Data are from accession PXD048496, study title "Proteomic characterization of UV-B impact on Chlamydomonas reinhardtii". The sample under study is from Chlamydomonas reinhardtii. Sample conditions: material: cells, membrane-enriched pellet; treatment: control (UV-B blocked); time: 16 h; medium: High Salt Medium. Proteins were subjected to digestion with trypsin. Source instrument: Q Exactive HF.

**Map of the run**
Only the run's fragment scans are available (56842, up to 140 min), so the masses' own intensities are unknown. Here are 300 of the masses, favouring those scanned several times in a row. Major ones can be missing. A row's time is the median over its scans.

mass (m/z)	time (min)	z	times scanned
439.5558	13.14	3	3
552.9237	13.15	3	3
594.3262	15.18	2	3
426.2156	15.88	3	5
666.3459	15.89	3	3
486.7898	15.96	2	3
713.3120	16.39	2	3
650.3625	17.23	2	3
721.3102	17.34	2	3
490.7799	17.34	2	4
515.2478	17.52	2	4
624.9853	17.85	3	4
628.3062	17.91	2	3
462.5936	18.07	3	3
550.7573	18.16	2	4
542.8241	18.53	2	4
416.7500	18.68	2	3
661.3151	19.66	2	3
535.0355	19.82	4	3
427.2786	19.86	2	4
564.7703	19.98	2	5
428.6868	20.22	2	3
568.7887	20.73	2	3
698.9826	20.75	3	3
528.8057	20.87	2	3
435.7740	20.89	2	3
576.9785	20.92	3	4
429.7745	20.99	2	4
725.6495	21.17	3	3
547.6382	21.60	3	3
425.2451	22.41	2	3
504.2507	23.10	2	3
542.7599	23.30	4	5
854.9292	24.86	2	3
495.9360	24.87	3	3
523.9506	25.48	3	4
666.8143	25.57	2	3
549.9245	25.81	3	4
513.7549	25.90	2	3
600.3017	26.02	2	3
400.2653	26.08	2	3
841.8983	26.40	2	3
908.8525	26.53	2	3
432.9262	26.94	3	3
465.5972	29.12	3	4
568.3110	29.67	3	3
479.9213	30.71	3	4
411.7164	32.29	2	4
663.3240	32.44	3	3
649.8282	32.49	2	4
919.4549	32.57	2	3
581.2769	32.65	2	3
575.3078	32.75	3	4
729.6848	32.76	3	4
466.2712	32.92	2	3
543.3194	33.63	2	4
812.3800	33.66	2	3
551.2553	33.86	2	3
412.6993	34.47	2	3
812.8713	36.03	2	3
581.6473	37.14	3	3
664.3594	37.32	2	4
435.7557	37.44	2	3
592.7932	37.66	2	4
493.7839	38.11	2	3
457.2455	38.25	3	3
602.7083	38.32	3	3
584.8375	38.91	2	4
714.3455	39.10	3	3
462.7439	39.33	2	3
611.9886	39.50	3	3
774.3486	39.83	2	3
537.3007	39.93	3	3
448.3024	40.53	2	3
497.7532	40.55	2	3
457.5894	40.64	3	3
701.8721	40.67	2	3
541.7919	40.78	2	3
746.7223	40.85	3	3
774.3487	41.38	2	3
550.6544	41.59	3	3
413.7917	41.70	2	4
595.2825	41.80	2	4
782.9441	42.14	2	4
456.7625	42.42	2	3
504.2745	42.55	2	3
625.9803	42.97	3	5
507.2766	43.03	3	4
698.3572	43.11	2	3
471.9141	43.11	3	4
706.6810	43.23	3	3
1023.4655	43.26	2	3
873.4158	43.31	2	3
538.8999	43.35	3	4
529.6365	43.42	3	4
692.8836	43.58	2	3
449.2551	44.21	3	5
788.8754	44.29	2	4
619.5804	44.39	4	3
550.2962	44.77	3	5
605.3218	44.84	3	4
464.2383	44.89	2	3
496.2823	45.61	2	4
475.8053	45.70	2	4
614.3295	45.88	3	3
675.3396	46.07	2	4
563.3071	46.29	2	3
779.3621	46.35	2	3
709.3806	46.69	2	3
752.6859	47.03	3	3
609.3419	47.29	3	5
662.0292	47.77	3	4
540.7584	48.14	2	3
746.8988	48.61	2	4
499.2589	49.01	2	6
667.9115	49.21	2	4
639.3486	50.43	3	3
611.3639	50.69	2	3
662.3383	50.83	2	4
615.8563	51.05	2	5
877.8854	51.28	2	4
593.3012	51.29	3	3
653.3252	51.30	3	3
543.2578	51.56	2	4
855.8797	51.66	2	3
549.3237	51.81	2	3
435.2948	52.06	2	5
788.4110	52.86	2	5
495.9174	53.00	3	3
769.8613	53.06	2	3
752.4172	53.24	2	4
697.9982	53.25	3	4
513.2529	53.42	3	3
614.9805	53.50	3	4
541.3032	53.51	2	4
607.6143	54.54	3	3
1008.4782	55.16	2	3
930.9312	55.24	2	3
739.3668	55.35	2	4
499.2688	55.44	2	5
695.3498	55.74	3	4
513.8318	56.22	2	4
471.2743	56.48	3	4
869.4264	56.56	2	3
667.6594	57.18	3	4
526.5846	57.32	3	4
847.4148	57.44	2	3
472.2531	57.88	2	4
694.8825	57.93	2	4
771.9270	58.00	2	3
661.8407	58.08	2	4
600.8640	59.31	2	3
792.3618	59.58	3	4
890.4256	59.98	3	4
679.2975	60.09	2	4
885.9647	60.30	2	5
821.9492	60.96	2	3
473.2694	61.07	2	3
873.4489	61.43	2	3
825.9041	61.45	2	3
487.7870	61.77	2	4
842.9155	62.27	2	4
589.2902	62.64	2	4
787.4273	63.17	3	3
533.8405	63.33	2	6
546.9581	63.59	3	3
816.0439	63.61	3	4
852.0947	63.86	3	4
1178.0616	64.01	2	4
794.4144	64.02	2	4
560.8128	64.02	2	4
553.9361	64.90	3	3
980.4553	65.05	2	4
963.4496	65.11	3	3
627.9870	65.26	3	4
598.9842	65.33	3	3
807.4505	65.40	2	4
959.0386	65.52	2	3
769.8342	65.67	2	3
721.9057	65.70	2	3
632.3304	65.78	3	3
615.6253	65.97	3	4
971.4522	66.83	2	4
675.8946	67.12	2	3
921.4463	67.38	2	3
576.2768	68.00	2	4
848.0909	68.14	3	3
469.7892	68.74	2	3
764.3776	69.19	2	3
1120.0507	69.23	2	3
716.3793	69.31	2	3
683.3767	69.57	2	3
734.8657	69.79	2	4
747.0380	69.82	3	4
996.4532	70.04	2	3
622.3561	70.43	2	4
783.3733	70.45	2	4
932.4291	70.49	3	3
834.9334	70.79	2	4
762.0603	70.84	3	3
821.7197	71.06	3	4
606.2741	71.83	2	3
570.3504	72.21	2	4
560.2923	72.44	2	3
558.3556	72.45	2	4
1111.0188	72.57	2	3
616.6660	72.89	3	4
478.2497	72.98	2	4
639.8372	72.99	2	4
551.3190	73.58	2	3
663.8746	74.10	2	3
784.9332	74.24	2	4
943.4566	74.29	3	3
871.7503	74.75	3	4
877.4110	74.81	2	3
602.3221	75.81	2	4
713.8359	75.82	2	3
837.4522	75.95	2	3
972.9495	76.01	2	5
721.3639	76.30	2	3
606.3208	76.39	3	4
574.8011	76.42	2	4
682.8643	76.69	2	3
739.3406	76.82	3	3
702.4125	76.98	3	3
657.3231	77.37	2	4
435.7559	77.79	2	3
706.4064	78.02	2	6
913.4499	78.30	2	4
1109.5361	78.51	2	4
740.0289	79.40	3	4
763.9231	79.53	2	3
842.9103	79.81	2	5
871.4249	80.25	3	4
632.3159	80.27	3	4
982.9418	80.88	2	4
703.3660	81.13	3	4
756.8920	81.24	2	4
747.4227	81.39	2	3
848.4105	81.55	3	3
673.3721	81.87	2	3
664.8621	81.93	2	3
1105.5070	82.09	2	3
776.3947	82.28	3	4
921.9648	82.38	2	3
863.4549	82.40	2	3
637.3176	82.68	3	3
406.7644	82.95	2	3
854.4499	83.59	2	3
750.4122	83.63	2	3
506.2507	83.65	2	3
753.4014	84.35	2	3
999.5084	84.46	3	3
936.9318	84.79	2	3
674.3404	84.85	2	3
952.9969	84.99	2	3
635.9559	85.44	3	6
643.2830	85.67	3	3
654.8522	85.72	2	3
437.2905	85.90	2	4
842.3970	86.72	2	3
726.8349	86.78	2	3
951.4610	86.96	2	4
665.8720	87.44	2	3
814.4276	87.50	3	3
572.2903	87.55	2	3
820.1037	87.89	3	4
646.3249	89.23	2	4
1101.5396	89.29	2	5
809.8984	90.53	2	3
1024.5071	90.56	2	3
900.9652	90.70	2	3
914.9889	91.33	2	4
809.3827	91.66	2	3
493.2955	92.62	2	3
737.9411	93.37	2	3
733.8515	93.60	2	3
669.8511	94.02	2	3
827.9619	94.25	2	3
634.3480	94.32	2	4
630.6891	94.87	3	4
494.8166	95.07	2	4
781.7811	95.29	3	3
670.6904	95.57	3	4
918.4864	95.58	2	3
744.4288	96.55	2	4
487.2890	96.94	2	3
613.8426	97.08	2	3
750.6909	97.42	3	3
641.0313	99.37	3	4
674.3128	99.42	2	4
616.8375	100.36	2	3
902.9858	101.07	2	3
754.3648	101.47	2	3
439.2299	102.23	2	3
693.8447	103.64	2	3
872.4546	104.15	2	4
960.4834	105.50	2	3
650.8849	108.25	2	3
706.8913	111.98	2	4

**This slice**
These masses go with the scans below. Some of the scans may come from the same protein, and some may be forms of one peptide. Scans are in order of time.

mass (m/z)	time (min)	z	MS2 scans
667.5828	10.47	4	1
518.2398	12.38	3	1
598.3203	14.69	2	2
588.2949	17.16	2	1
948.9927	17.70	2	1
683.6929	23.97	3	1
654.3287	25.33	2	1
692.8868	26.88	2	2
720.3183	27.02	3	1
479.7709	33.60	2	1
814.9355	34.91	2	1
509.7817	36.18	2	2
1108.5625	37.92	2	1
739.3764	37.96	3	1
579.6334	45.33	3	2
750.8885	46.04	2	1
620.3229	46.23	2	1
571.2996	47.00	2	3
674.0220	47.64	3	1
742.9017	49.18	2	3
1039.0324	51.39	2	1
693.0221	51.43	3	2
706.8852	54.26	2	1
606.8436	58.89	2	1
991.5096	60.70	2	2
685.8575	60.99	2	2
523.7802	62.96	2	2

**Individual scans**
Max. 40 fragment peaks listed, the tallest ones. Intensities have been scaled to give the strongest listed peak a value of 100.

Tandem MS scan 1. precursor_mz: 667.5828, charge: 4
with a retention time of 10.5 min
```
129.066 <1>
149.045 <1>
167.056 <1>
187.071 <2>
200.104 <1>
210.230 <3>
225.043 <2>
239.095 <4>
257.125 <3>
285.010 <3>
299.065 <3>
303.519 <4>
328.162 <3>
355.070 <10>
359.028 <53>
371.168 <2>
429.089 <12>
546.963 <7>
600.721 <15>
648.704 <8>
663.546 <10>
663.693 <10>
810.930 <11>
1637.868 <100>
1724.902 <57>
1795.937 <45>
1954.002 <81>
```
Possible peptides:
#1 GAGAAAGEEGTASPGGTTPSRPRPGASTAK 60%
Source protein: Iar1 InvA related Kinesin (iar1, Q7X931), if the peptide is right
Fragment ions:
* 129.066 = b2
* 187.071 = int(GE)
* 200.104 = int(AGA)
* 257.125 = b4
* 328.162 = b5
* 810.930 = y17-NH3(2+)
* 1637.868 = y17
* 1724.902 = y18
* 1795.937 = y19
* 1954.002 = y21

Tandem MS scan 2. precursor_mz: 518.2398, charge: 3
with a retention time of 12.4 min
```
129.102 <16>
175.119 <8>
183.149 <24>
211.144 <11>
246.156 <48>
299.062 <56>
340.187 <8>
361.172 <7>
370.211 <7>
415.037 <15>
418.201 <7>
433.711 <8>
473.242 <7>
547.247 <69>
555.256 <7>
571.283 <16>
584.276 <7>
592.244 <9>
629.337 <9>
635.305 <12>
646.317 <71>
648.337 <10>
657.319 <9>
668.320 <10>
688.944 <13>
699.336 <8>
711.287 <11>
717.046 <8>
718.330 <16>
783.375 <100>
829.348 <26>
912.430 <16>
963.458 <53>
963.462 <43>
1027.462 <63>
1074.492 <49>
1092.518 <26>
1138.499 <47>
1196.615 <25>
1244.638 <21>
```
Possible peptides:
#1 ADPIEPM(ox)HVEGDAR 99%
Source protein: NAD-dependent epimerase/dehydratase domain-containing protein (CHLRE_10g440050v5, A8IIK4)
Fragment ions:
* 175.119 = y1
* 183.149 = int(PI-CO)
* 211.144 = int(PI)
* 246.156 = y2
* 340.187 = int(PIE)
* 418.201 = y4
* 547.247 = y5
* 584.276 = int(PIEPM(ox))
* 635.305 = y11(2+)
* 646.317 = y6
* 783.375 = y7
* 963.462 = y9-CH4SO
* 1027.462 = y9
* 1138.499 = y10-H2O

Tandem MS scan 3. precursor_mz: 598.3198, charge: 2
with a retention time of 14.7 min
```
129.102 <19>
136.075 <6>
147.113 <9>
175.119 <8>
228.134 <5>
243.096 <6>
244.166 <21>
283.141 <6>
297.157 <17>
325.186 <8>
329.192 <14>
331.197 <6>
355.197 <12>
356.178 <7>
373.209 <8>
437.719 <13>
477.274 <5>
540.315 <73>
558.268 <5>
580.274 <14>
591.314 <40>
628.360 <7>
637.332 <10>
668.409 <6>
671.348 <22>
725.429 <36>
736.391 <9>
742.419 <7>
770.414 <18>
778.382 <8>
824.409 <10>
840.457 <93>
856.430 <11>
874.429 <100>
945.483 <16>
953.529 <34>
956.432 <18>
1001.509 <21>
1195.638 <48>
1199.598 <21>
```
Possible peptides:
#1 (fo)-DVLDGKPAQPK 80%
Source protein: aspartate-semialdehyde dehydrogenase (CHLRE_09g389689v5, A8J173), if the peptide is right
Fragment ions:
* 129.102 = y1-H2O
* 147.113 = y1
* 243.096 = b2
* 244.166 = y2
* 297.157 = int(PAQ)
* 355.197 = y3-NH3
* 356.178 = b3
* 477.274 = y9(2+)
* 540.315 = y5
* 668.409 = y6
* 725.429 = y7
* 824.409 = b8
* 840.457 = y8
* 953.529 = y9

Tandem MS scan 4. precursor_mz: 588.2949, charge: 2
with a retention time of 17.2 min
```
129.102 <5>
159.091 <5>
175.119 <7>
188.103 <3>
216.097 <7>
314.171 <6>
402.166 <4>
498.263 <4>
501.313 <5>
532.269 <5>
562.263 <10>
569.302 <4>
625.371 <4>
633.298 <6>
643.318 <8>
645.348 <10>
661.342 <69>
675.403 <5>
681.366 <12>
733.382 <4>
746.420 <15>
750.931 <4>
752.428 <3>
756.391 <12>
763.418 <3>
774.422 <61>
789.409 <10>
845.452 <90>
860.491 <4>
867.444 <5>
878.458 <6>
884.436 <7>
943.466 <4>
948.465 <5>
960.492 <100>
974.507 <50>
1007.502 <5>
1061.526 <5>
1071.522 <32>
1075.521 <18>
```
Possible peptides:
#1 NTDAIC(cam)QVVR 99%
Source protein: Obg-like ATPase 1 (CHLRE_13g562150v5, A0A2K3CYZ7)
Fragment ions:
* 175.119 = y1
* 188.103 = a2
* 216.097 = b2
* 402.166 = b4
* 501.313 = y4
* 661.342 = y5
* 774.422 = y6
* 845.452 = y7
* 943.466 = y8-NH3
* 960.492 = y8
* 1061.526 = y9

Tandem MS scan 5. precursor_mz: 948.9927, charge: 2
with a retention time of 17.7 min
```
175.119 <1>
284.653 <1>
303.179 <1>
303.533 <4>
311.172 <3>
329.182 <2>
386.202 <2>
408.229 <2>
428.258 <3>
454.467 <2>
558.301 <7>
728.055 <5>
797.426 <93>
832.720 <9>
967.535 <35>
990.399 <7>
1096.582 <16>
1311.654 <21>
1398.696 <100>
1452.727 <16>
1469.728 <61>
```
Possible peptides:
#1 LSQVASSQEGLPAAGPASAR 90%
Source protein: Iar1 InvA related Kinesin (iar1, Q7X931)
Fragment ions:
* 175.119 = y1
* 311.172 = b3-H2O
* 329.182 = b3
* 386.202 = int(SQVA)
* 428.258 = b4
* 558.301 = y6
* 797.426 = y9
* 967.535 = y11
* 1096.582 = y12
* 1311.654 = y14
* 1398.696 = y15
* 1452.727 = y16-NH3
* 1469.728 = y16

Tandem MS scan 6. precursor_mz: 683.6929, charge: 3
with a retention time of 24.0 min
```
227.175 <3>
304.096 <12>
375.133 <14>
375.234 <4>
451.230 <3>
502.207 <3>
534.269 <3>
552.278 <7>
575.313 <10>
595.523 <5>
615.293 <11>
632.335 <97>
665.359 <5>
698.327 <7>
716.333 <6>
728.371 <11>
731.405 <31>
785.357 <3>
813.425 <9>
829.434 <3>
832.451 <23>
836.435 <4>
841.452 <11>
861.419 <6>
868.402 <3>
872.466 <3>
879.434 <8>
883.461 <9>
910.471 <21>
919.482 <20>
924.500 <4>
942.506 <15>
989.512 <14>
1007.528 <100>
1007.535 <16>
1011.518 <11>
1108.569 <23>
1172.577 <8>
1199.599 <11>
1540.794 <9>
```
Possible peptides:
#1 LIYSHNLTSTSTVGAEVTR 99%
Source protein: Uncharacterized protein (CHLRE_05g241950v5, A8I528)
Fragment ions:
* 227.175 = b2
* 375.234 = y3
* 502.207 = int(YSHN)
* 575.313 = y5
* 632.335 = y6
* 728.371 = b6
* 731.405 = y7
* 832.451 = y8
* 841.452 = b7
* 919.482 = y9
* 924.500 = b8-H2O
* 942.506 = b8
* 1011.518 = b9-H2O
* 1199.599 = b11-H2O

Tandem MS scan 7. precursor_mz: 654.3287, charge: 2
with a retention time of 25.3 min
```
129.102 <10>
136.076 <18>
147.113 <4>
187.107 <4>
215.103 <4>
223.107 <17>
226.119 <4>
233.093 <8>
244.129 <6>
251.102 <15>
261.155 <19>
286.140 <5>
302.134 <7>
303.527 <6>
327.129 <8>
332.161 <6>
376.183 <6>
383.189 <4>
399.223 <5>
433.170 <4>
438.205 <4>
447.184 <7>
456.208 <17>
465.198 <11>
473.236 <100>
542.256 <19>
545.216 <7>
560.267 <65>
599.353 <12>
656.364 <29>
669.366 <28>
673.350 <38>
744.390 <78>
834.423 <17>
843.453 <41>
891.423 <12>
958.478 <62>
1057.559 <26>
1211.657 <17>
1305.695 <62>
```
Possible peptides:
#1 YSVDVALSPDNK 99%
Source protein: Uncharacterized protein (CHLRE_05g241950v5, A8I528)
Fragment ions:
* 129.102 = y1-H2O
* 136.076 = immonium Y
* 147.113 = y1
* 187.107 = int(SV)
* 215.103 = int(VD)
* 223.107 = a2
* 233.093 = b2-H2O
* 244.129 = y2-NH3
* 251.102 = b2
* 261.155 = y2
* 286.140 = int(DVA)
* 302.134 = int(SVD)
* 327.129 = int(PDN)
* 332.161 = b3-H2O
* 376.183 = y3
* 399.223 = int(DVAL)
* 447.184 = b4-H2O
* 456.208 = y4-NH3
* 465.198 = b4
* 473.236 = y4
* 542.256 = y5-H2O
* 560.267 = y5
* 673.350 = y6
* 744.390 = y7
* 843.453 = y8
* 958.478 = y9
* 1057.559 = y10

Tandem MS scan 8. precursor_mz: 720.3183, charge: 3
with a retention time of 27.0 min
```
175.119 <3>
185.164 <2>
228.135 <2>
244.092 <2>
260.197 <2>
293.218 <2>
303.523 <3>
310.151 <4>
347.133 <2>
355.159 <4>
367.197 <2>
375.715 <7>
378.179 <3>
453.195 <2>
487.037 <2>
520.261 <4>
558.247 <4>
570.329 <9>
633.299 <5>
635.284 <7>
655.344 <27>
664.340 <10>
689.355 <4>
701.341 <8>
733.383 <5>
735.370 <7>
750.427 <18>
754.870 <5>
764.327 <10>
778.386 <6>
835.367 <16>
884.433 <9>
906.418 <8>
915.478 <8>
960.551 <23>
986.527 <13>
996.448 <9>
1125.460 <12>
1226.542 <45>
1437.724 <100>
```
Possible peptides:
#1 THAPMLTDEEQAAEDAAC(cam)AK 90%
Source protein: Uncharacterized protein (CHLRE_16g680700v5, A8J3W1)
Fragment ions:
* 310.151 = b3
* 378.179 = y3
* 520.261 = y5
* 635.284 = y6
* 764.327 = y7
* 835.367 = y8
* 996.448 = b9

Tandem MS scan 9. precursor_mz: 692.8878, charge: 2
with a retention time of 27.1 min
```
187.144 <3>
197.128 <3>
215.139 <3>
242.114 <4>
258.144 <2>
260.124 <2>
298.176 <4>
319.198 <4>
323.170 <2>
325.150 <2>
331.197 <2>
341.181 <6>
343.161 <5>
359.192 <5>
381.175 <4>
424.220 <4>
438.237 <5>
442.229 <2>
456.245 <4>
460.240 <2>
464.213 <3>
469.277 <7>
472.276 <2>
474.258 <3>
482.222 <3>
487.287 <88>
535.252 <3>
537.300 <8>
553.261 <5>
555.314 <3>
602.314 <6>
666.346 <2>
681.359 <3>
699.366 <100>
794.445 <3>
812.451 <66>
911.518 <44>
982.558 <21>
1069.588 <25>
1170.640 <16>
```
Possible peptides:
#1 LTTSAVLPDPATAK 99%
Source protein: Uncharacterized protein (CHLRE_05g241950v5, A8I528)
Fragment ions:
* 187.144 = a2
* 197.128 = b2-H2O
* 215.139 = b2
* 242.114 = int(TSA-H2O)
* 258.144 = int(SAV)
* 260.124 = int(TSA)
* 298.176 = b3-H2O
* 319.198 = y3
* 341.181 = y7-H2O(2+)
* 359.192 = int(TSAV)
* 381.175 = int(PDPA)
* 456.245 = b5-H2O
* 469.277 = y5-H2O
* 474.258 = b5
* 482.222 = int(PDPAT)
* 487.287 = y5
* 553.261 = int(PDPATA)
* 555.314 = b6-H2O
* 602.314 = y6
* 681.359 = y7-H2O
* 699.366 = y7
* 794.445 = y8-H2O
* 812.451 = y8
* 911.518 = y9
* 982.558 = y10
* 1069.588 = y11
* 1170.640 = y12

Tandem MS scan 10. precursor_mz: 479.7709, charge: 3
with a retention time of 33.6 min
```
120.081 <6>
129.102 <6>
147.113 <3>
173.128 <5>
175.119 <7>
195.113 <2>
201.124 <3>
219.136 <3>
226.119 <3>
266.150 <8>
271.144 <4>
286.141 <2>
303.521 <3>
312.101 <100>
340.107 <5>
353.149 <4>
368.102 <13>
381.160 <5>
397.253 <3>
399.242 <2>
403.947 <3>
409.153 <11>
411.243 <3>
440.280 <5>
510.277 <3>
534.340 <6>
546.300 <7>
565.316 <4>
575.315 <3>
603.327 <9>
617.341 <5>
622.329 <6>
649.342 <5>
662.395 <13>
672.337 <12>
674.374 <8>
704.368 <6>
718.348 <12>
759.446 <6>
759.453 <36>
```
Possible peptides: unassigned

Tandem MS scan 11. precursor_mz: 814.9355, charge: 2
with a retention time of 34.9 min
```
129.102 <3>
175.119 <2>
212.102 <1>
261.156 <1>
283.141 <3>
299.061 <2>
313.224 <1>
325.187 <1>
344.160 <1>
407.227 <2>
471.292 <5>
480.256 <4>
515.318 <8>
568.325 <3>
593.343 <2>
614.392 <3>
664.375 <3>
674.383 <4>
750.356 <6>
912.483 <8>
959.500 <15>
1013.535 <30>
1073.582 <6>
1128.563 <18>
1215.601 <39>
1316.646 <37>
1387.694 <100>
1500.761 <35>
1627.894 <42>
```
Possible peptides:
#1 KLATSDTTFALAYAR 99%
Source protein: Uncharacterized protein (CHLRE_05g241950v5, A8I528)
Fragment ions:
* 175.119 = y1
* 313.224 = b3
* 480.256 = y4
* 593.343 = y5
* 664.375 = y6
* 912.483 = y8
* 1013.535 = y9
* 1128.563 = y10
* 1215.601 = y11
* 1316.646 = y12
* 1387.694 = y13
* 1500.761 = y14

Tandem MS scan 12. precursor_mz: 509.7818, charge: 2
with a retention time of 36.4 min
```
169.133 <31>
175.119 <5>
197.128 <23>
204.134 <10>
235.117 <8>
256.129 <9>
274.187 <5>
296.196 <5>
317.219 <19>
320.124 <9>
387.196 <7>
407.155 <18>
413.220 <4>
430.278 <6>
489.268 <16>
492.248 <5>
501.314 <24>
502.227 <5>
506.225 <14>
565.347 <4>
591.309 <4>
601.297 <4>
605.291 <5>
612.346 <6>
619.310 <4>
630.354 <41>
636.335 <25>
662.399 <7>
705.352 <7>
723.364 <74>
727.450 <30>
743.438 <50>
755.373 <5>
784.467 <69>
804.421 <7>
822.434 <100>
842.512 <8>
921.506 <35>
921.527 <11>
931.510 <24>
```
Possible peptides:
#1 PVVSFGDIGK 99%
Source protein: Uncharacterized protein (CHLRE_05g241950v5, A8I528)
Fragment ions:
* 169.133 = a2
* 197.128 = b2
* 204.134 = y2
* 296.196 = b3
* 317.219 = y3
* 320.124 = int(FGD)
* 407.155 = int(SFGD)
* 489.268 = y5
* 619.310 = y6-NH3
* 636.335 = y6
* 705.352 = y7-H2O
* 723.364 = y7
* 804.421 = y8-H2O
* 822.434 = y8
* 921.506 = y9

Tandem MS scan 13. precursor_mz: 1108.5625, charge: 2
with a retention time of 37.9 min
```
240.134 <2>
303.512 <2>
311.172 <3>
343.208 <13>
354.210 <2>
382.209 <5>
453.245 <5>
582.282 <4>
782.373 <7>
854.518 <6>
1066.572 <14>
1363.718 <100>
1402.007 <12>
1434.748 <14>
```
Possible peptides:
#1 APAAAAAEEAPAEPDVVVVDPAR 90%
Source protein: TRAM domain-containing protein (CHLRE_12g501100v5, A0A2K3D379)
Fragment ions:
* 240.134 = b3
* 311.172 = b4
* 343.208 = y3
* 354.210 = a5
* 382.209 = b5
* 453.245 = b6
* 782.373 = b9
* 854.518 = y8
* 1066.572 = y10
* 1363.718 = y13
* 1434.748 = y14

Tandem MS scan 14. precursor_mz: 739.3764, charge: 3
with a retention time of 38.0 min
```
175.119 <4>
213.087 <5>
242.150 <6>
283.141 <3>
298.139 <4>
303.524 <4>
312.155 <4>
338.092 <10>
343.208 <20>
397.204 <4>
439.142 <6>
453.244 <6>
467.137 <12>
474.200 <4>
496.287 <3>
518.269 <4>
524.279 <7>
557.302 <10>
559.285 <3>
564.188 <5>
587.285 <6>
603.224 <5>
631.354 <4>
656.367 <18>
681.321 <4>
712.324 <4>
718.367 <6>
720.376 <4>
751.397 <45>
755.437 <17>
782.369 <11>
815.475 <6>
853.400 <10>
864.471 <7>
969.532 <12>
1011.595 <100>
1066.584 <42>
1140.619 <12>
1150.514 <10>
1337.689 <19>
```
Same neutral mass as scan 13, at another charge and at about the same time. Recurring here: scan 13's b6, b9, y3 and y10.
Possible peptides:
#1 APAAAAAEEAPAEPDVVVVDPAR 99%
Source protein: TRAM domain-containing protein (CHLRE_12g501100v5, A0A2K3D379)
Fragment ions:
* 175.119 = y1
* 298.139 = int(EAP)
* 312.155 = int(PDV)
* 343.208 = y3
* 453.244 = b6
* 496.287 = a7
* 524.279 = b7
* 557.302 = y5
* 656.367 = y6
* 755.437 = y7
* 782.369 = b9
* 853.400 = b10
* 969.532 = y9
* 1066.584 = y10

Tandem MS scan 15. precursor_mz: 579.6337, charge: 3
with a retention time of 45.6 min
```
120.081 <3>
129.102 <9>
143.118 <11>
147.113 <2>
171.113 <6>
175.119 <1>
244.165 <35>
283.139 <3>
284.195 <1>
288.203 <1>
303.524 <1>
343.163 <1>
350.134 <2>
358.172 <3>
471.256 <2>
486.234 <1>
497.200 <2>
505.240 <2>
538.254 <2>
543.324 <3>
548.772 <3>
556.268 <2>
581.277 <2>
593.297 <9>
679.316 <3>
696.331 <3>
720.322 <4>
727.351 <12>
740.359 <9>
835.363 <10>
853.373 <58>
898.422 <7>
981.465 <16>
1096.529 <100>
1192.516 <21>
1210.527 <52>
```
Possible peptides:
#1 GLLGGDKPTGTFSFDPK 99%
Source protein: Uncharacterized protein (CHLRE_05g241950v5, A8I528)
Fragment ions:
* 120.081 = immonium F
* 129.102 = y1-H2O
* 143.118 = a2
* 147.113 = y1
* 171.113 = b2
* 244.165 = y2
* 284.195 = b3
* 343.163 = int(LGGD)
* 350.134 = int(SFD)
* 358.172 = int(GGDK)
* 497.200 = int(FSFD)
* 548.772 = y10(2+)
* 593.297 = y5
* 727.351 = y14(2+)
* 740.359 = y6
* 898.422 = y8
* 981.465 = y9-H2O
* 1096.529 = y10

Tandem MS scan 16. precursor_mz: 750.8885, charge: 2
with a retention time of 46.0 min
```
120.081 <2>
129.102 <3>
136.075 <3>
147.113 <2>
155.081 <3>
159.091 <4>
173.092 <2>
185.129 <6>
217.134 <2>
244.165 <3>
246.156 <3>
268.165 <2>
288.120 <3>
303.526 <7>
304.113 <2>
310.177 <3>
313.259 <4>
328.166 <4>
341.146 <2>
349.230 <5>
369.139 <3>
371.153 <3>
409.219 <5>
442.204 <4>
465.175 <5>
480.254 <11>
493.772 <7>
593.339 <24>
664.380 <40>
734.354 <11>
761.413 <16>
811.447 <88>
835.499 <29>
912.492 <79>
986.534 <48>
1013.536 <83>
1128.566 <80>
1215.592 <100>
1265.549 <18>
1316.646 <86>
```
Compared with scan 11, this peptide measures about 128.09 Da lighter. Shared peaks include scan 11's y4, y5, y6, y8, y9, y10, y11 and y12. Shifted by that mass: that scan's b3 to 185.129 (b2 here).
Possible peptides:
#1 LATSDTTFALAYAR 99%
Source protein: Uncharacterized protein (CHLRE_05g241950v5, A8I528)
Fragment ions:
* 120.081 = immonium F
* 136.075 = immonium Y
* 155.081 = int(AT-H2O)
* 173.092 = int(AT)
* 185.129 = b2
* 246.156 = y2
* 268.165 = b3-H2O
* 304.113 = int(TSD)
* 409.219 = y3
* 480.254 = y4
* 593.339 = y5
* 664.380 = y6
* 811.447 = y7
* 912.492 = y8
* 1013.536 = y9
* 1128.566 = y10
* 1215.592 = y11
* 1316.646 = y12

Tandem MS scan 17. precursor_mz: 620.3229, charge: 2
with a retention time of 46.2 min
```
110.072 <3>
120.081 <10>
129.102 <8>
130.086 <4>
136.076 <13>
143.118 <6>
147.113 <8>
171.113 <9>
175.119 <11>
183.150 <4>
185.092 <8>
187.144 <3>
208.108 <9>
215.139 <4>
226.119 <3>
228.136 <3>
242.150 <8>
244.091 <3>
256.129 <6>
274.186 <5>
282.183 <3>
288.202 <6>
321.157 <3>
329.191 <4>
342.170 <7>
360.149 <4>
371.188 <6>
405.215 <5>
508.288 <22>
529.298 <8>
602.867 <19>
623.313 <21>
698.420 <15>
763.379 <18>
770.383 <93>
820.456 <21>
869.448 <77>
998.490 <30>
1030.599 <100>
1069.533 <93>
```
Possible peptides:
#1 AVAEVFDAVYR 99%
Source protein: Selenoprotein O (CHLRE_02g108250v5, A0A2K3E2T3)
Fragment ions:
* 120.081 = immonium F
* 136.076 = immonium Y
* 143.118 = a2
* 171.113 = b2
* 175.119 = y1
* 242.150 = b3
* 321.157 = y2-NH3
* 371.188 = b4
* 508.288 = y4
* 623.313 = y5
* 770.383 = y6
* 869.448 = y7
* 998.490 = y8
* 1069.533 = y9

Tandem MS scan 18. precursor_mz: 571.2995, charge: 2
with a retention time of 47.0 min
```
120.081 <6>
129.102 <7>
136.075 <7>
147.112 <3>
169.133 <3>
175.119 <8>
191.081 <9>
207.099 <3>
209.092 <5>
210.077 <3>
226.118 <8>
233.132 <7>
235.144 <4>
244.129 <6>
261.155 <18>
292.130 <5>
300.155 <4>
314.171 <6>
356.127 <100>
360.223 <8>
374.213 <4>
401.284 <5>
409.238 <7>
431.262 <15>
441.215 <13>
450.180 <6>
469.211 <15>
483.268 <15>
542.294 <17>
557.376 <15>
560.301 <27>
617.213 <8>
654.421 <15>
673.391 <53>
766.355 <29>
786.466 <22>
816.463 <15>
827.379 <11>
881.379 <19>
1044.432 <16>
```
Possible peptides:
#1 (pyro)-QPM(ox)LLEAVNK 99%
Source protein: Peroxisomal biogenesis factor 11 (CHLRE_06g263300v5, A0A2K3DMT5)
Fragment ions:
* 129.102 = y1-H2O
* 147.112 = y1
* 191.081 = b2-H2O
* 209.092 = b2
* 244.129 = y2-NH3
* 261.155 = y2
* 292.130 = b3-CH4SO
* 300.155 = int(EAV)
* 314.171 = int(LEA)
* 356.127 = b3
* 360.223 = y3
* 374.213 = int(M(ox)LL)
* 431.262 = y4
* 441.215 = a4
* 469.211 = b4
* 542.294 = y5-H2O
* 560.301 = y5
* 673.391 = y6
* 786.466 = y7

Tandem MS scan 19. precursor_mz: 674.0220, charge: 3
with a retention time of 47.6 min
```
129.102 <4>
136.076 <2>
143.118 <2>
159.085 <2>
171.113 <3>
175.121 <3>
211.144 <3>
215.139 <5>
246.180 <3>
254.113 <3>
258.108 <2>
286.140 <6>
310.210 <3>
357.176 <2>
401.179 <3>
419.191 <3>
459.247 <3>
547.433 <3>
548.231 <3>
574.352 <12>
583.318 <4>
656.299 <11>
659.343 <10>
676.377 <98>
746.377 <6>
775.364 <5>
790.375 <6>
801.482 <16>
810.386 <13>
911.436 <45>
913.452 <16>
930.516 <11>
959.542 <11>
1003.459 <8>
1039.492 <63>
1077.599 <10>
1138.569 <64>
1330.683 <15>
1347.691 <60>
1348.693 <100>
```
Possible peptides:
#1 VADALTTPIVQTSTYHFR 99%
Source protein: plant cystathionine gamma-synthase (CHLRE_03g144627v5, A8J355)
Fragment ions:
* 136.076 = immonium Y
* 143.118 = a2
* 171.113 = b2
* 175.121 = y1
* 211.144 = int(PI)
* 215.139 = int(LT)
* 258.108 = int(ADA)
* 286.140 = b3
* 310.210 = int(PIV)
* 357.176 = b4
* 459.247 = y3
* 810.386 = y6
* 911.436 = y7
* 1039.492 = y8
* 1138.569 = y9
* 1330.683 = y11-H2O
* 1348.693 = y11

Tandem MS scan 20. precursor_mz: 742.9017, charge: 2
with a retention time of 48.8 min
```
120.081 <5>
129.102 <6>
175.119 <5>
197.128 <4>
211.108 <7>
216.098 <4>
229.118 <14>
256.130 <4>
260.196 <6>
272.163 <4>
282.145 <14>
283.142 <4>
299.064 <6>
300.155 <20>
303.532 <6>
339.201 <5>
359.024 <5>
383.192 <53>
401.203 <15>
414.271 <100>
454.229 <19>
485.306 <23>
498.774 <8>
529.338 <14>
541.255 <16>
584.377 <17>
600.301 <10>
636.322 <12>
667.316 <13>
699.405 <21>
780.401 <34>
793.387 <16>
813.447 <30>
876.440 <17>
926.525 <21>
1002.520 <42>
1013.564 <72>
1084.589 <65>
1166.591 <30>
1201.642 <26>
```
Possible peptides:
#1 (fo)-VTATASINDVAPGIK 90%
Source protein: Uncharacterized protein (CHLRE_05g241950v5, A8I528)
Fragment ions:
* 129.102 = y1-H2O
* 211.108 = b2-H2O
* 229.118 = b2
* 260.196 = y2
* 272.163 = a3
* 282.145 = b3-H2O
* 300.155 = b3
* 339.201 = int(APGI)
* 383.192 = b4-H2O
* 401.203 = b4
* 414.271 = y4
* 454.229 = b5-H2O
* 485.306 = y5
* 498.774 = y10-NH3(2+)
* 541.255 = b6-H2O
* 584.377 = y6
* 699.405 = y7
* 813.447 = y8
* 926.525 = y9
* 1013.564 = y10
* 1084.589 = y11

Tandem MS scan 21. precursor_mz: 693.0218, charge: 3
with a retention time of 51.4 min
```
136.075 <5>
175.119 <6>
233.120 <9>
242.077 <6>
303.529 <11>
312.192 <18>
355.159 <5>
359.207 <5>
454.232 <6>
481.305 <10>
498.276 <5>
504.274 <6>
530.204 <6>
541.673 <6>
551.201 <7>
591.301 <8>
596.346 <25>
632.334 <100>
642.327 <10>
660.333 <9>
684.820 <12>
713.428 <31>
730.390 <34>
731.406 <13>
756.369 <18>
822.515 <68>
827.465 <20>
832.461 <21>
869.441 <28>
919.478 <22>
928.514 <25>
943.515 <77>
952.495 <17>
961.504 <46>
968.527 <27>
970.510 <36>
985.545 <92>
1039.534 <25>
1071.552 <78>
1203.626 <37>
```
Against scan 6, the neutral mass is about 27.99 Da heavier. Recurring here: scan 6's y6, y7, y8 and y9. Moved by the same mass: that scan's b6 to 756.369, b7 to 869.441, b8 to 970.510.
Possible peptides:
#1 (fo)-LIYSHNLTSTSTVGAEVTR 80%
Source protein: Uncharacterized protein (CHLRE_05g241950v5, A8I528), if the peptide is right
Fragment ions:
* 136.075 = immonium Y
* 175.119 = y1
* 504.274 = y4
* 632.334 = y6
* 642.327 = b5
* 731.406 = y7
* 756.369 = b6
* 832.461 = y8
* 869.441 = b7
* 919.478 = y9
* 952.495 = b8-H2O
* 970.510 = b8
* 1039.534 = b9-H2O

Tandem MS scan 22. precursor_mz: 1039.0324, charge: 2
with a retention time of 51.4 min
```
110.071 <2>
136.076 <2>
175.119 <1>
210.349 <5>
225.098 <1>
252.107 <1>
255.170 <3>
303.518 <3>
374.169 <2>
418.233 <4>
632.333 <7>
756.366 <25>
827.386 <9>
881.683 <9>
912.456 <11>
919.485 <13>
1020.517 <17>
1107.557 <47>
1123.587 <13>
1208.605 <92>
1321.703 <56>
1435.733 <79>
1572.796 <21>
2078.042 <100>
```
Relative to scan 6, this peptide measures about 27.99 Da heavier. Shared peaks include that scan's y6 and y9. Moved by the same mass: scan 6's b2 to 255.170, b6 to 756.366.
Possible peptides:
#1 (fo)-LIYSHNLTSTSTVGAEVTR 85%
Source protein: Uncharacterized protein (CHLRE_05g241950v5, A8I528)
Fragment ions:
* 110.071 = immonium H
* 136.076 = immonium Y
* 175.119 = y1
* 225.098 = int(SH)
* 252.107 = int(HN)
* 255.170 = b2
* 418.233 = b3
* 632.333 = y6
* 756.366 = b6
* 919.485 = y9
* 1020.517 = y10
* 1107.557 = y11
* 1208.605 = y12
* 1321.703 = y13
* 1435.733 = y14
* 1572.796 = y15

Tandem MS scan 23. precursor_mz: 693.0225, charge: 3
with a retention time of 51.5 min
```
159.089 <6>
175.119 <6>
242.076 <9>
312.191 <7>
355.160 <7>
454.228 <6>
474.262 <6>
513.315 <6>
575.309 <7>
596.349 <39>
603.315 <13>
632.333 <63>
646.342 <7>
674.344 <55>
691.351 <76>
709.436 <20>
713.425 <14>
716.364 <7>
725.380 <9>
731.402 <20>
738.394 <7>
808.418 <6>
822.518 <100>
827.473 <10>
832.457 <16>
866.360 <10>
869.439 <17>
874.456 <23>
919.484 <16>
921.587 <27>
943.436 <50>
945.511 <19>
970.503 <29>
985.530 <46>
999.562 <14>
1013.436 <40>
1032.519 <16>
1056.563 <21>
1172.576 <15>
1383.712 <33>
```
Possible peptides:
#1 (fo)-LIYSHNLTSTSTVGAEVTR 40%
Source protein: Uncharacterized protein (CHLRE_05g241950v5, A8I528), if the peptide is right
Fragment ions:
* 175.119 = y1
* 575.309 = y5
* 632.333 = y6
* 731.402 = y7
* 832.457 = y8
* 869.439 = b7
* 919.484 = y9
* 970.503 = b8

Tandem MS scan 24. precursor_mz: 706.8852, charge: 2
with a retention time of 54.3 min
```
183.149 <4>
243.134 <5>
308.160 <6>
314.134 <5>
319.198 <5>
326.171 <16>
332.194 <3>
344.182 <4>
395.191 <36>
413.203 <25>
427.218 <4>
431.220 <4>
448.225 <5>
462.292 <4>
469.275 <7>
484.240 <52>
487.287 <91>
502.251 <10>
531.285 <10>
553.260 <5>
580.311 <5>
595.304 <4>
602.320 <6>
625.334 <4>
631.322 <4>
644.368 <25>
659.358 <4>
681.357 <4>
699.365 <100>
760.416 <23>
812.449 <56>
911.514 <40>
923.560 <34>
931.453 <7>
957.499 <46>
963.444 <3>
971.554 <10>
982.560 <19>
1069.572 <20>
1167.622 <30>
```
Relative to scan 9, this peptide measures about 27.99 Da heavier. Shared peaks include scan 9's y3, y5, y6, y7, y8, y9, y10 and y11. Moved by the same mass: that scan's b2 to 243.134, b5 to 502.251.
Possible peptides:
#1 (fo)-LTTSAVLPDPATAK 90%
Source protein: Uncharacterized protein (CHLRE_05g241950v5, A8I528)
Fragment ions:
* 243.134 = b2
* 319.198 = y3
* 326.171 = b3-H2O
* 344.182 = b3
* 413.203 = b4-H2O
* 431.220 = b4
* 469.275 = y5-H2O
* 484.240 = b5-H2O
* 487.287 = y5
* 502.251 = b5
* 553.260 = int(PDPATA)
* 602.320 = y6
* 681.357 = y7-H2O
* 699.365 = y7
* 812.449 = y8
* 911.514 = y9
* 982.560 = y10
* 1069.572 = y11

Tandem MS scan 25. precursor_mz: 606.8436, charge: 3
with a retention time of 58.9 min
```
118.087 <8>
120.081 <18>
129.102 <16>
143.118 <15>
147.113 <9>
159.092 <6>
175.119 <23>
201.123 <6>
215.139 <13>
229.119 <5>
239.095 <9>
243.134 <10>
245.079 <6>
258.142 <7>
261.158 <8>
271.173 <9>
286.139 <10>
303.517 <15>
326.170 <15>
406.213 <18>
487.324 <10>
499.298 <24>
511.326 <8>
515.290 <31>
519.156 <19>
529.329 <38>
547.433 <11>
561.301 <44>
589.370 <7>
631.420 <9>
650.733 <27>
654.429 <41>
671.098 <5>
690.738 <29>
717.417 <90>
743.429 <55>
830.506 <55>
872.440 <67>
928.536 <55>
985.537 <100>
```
Possible peptides: unidentified

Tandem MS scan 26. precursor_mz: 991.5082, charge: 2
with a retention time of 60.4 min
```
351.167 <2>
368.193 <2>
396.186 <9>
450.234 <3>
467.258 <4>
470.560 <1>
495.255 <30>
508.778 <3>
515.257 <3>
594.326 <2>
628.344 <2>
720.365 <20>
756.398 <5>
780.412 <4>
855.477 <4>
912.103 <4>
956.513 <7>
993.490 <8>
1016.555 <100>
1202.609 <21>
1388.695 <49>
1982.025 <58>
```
Possible peptides:
#1 (pyro)-QGLNVVWADPAKPSTYPR 90%
Source protein: NAD-dependent epimerase/dehydratase domain-containing protein (CHLRE_10g440050v5, A8IIK4)
Fragment ions:
* 368.193 = a4
* 396.186 = b4
* 467.258 = a5
* 495.255 = b5
* 508.778 = y9(2+)
* 594.326 = b6
* 720.365 = y6
* 780.412 = b7
* 1016.555 = y9
* 1202.609 = y11
* 1388.695 = y12

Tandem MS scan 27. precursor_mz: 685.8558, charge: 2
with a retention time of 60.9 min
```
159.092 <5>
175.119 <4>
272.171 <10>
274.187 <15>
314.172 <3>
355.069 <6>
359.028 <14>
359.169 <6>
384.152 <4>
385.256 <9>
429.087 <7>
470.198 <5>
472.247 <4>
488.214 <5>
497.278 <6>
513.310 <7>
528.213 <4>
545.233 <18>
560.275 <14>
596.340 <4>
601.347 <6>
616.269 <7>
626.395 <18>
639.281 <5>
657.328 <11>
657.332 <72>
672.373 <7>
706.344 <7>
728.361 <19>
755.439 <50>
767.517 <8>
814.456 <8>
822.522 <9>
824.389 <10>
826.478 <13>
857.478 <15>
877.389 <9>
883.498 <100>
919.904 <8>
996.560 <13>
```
Possible peptides:
#1 (pyro)-QFTQGAELQLPR 99%
Source protein: DUF202 domain-containing protein (CHLRE_12g510250v5, A8IKM0)
Fragment ions:
* 175.119 = y1
* 272.171 = y2
* 314.172 = int(AEL)
* 385.256 = y3
* 470.198 = b4-H2O
* 488.214 = b4
* 497.278 = y9-H2O(2+)
* 513.310 = y4
* 528.213 = b5-NH3
* 545.233 = b5
* 616.269 = b6
* 626.395 = y5
* 755.439 = y6
* 826.478 = y7
* 883.498 = y8

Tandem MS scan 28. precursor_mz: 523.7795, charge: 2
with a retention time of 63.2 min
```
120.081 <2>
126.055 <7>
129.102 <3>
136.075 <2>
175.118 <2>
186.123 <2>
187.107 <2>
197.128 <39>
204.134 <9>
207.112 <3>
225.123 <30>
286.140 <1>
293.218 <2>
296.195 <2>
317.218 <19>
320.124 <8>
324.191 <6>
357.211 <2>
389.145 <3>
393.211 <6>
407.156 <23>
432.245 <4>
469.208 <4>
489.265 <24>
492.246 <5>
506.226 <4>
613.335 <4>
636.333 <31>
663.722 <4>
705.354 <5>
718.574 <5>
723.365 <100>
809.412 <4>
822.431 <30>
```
Compared with scan 12, this peptide measures about 28.00 Da heavier. Shared peaks include scan 12's y2, y3, y5, y6, y7 and y8. Moved by the same mass: that scan's b2 to 225.123, b3 to 324.191.
Possible peptides:
#1 (fo)-PVVSFGDIGK 85%
Source protein: Uncharacterized protein (CHLRE_05g241950v5, A8I528)
Fragment ions:
* 120.081 = immonium F
* 126.055 = b1
* 129.102 = y1-H2O
* 186.123 = y2-H2O
* 187.107 = y2-NH3
* 197.128 = a2
* 204.134 = y2
* 207.112 = b2-H2O
* 225.123 = b2
* 286.140 = int(GDI)
* 296.195 = a3
* 317.218 = y3
* 320.124 = int(FGD)
* 324.191 = b3
* 393.211 = b4-H2O
* 407.156 = int(SFGD)
* 432.245 = y4
* 489.265 = y5
* 636.333 = y6
* 705.354 = y7-H2O
* 723.365 = y7
* 822.431 = y8

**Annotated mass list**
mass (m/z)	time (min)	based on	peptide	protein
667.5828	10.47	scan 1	GAGAAAGEEGTASPGGTTPSRPRPGASTAK (uncertain)	iar1, if the peptide is right
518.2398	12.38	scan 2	ADPIEPM(ox)HVEGDAR	NAD-dependent epimerase/dehydratase domain-containing protein (A8IIK4)
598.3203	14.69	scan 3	(fo)-DVLDGKPAQPK (uncertain)	aspartate-semialdehyde dehydrogenase (A8J173), if the peptide is right
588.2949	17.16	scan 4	NTDAIC(cam)QVVR	Obg-like ATPase 1 (A0A2K3CYZ7)
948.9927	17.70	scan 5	LSQVASSQEGLPAAGPASAR	iar1
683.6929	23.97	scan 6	LIYSHNLTSTSTVGAEVTR	Uncharacterized protein (A8I528)
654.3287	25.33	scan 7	YSVDVALSPDNK	Uncharacterized protein (A8I528)
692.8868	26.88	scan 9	LTTSAVLPDPATAK	Uncharacterized protein (A8I528)
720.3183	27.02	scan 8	THAPMLTDEEQAAEDAAC(cam)AK	Uncharacterized protein (A8J3W1)
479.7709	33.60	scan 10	unknown	-
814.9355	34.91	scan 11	KLATSDTTFALAYAR	Uncharacterized protein (A8I528)
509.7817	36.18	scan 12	PVVSFGDIGK	Uncharacterized protein (A8I528)
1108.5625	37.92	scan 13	APAAAAAEEAPAEPDVVVVDPAR	TRAM domain-containing protein (A0A2K3D379)
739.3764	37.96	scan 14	APAAAAAEEAPAEPDVVVVDPAR	TRAM domain-containing protein (A0A2K3D379)
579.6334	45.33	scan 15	GLLGGDKPTGTFSFDPK	Uncharacterized protein (A8I528)
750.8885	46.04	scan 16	LATSDTTFALAYAR	Uncharacterized protein (A8I528)
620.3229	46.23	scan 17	AVAEVFDAVYR	Selenoprotein O (A0A2K3E2T3)
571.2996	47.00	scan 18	(pyro)-QPM(ox)LLEAVNK	Peroxisomal biogenesis factor 11 (A0A2K3DMT5)
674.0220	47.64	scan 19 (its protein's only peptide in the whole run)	VADALTTPIVQTSTYHFR	plant cystathionine gamma-synthase (A8J355) (rests on one peptide)
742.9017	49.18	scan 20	(fo)-VTATASINDVAPGIK	Uncharacterized protein (A8I528)
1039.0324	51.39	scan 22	(fo)-LIYSHNLTSTSTVGAEVTR	Uncharacterized protein (A8I528)
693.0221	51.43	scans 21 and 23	(fo)-LIYSHNLTSTSTVGAEVTR (uncertain)	Uncharacterized protein (A8I528), if the peptide is right
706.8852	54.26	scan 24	(fo)-LTTSAVLPDPATAK	Uncharacterized protein (A8I528)
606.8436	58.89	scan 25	unknown	-
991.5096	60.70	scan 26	(pyro)-QGLNVVWADPAKPSTYPR	NAD-dependent epimerase/dehydratase domain-containing protein (A8IIK4)
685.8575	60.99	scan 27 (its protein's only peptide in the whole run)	(pyro)-QFTQGAELQLPR	DUF202 domain-containing protein (A8IKM0) (rests on one peptide)
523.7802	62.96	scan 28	(fo)-PVVSFGDIGK	Uncharacterized protein (A8I528)

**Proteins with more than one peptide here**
- Scans 2 and 26: 2 peptides of NAD-dependent epimerase/dehydratase domain-containing protein (CHLRE_10g440050v5, A8IIK4). These scans cover residues 87-104 and 146-159 of its 439 residues.
- Scans 6, 7, 9, 11, 12, 15, 16, 20, 22, 24 and 28: 8 peptides of Uncharacterized protein (CHLRE_05g241950v5, A8I528). These scans cover residues 2-11, 15-31, 68-108 and 187-220 of its 276 residues. Scans 21 and 23 may belong here too.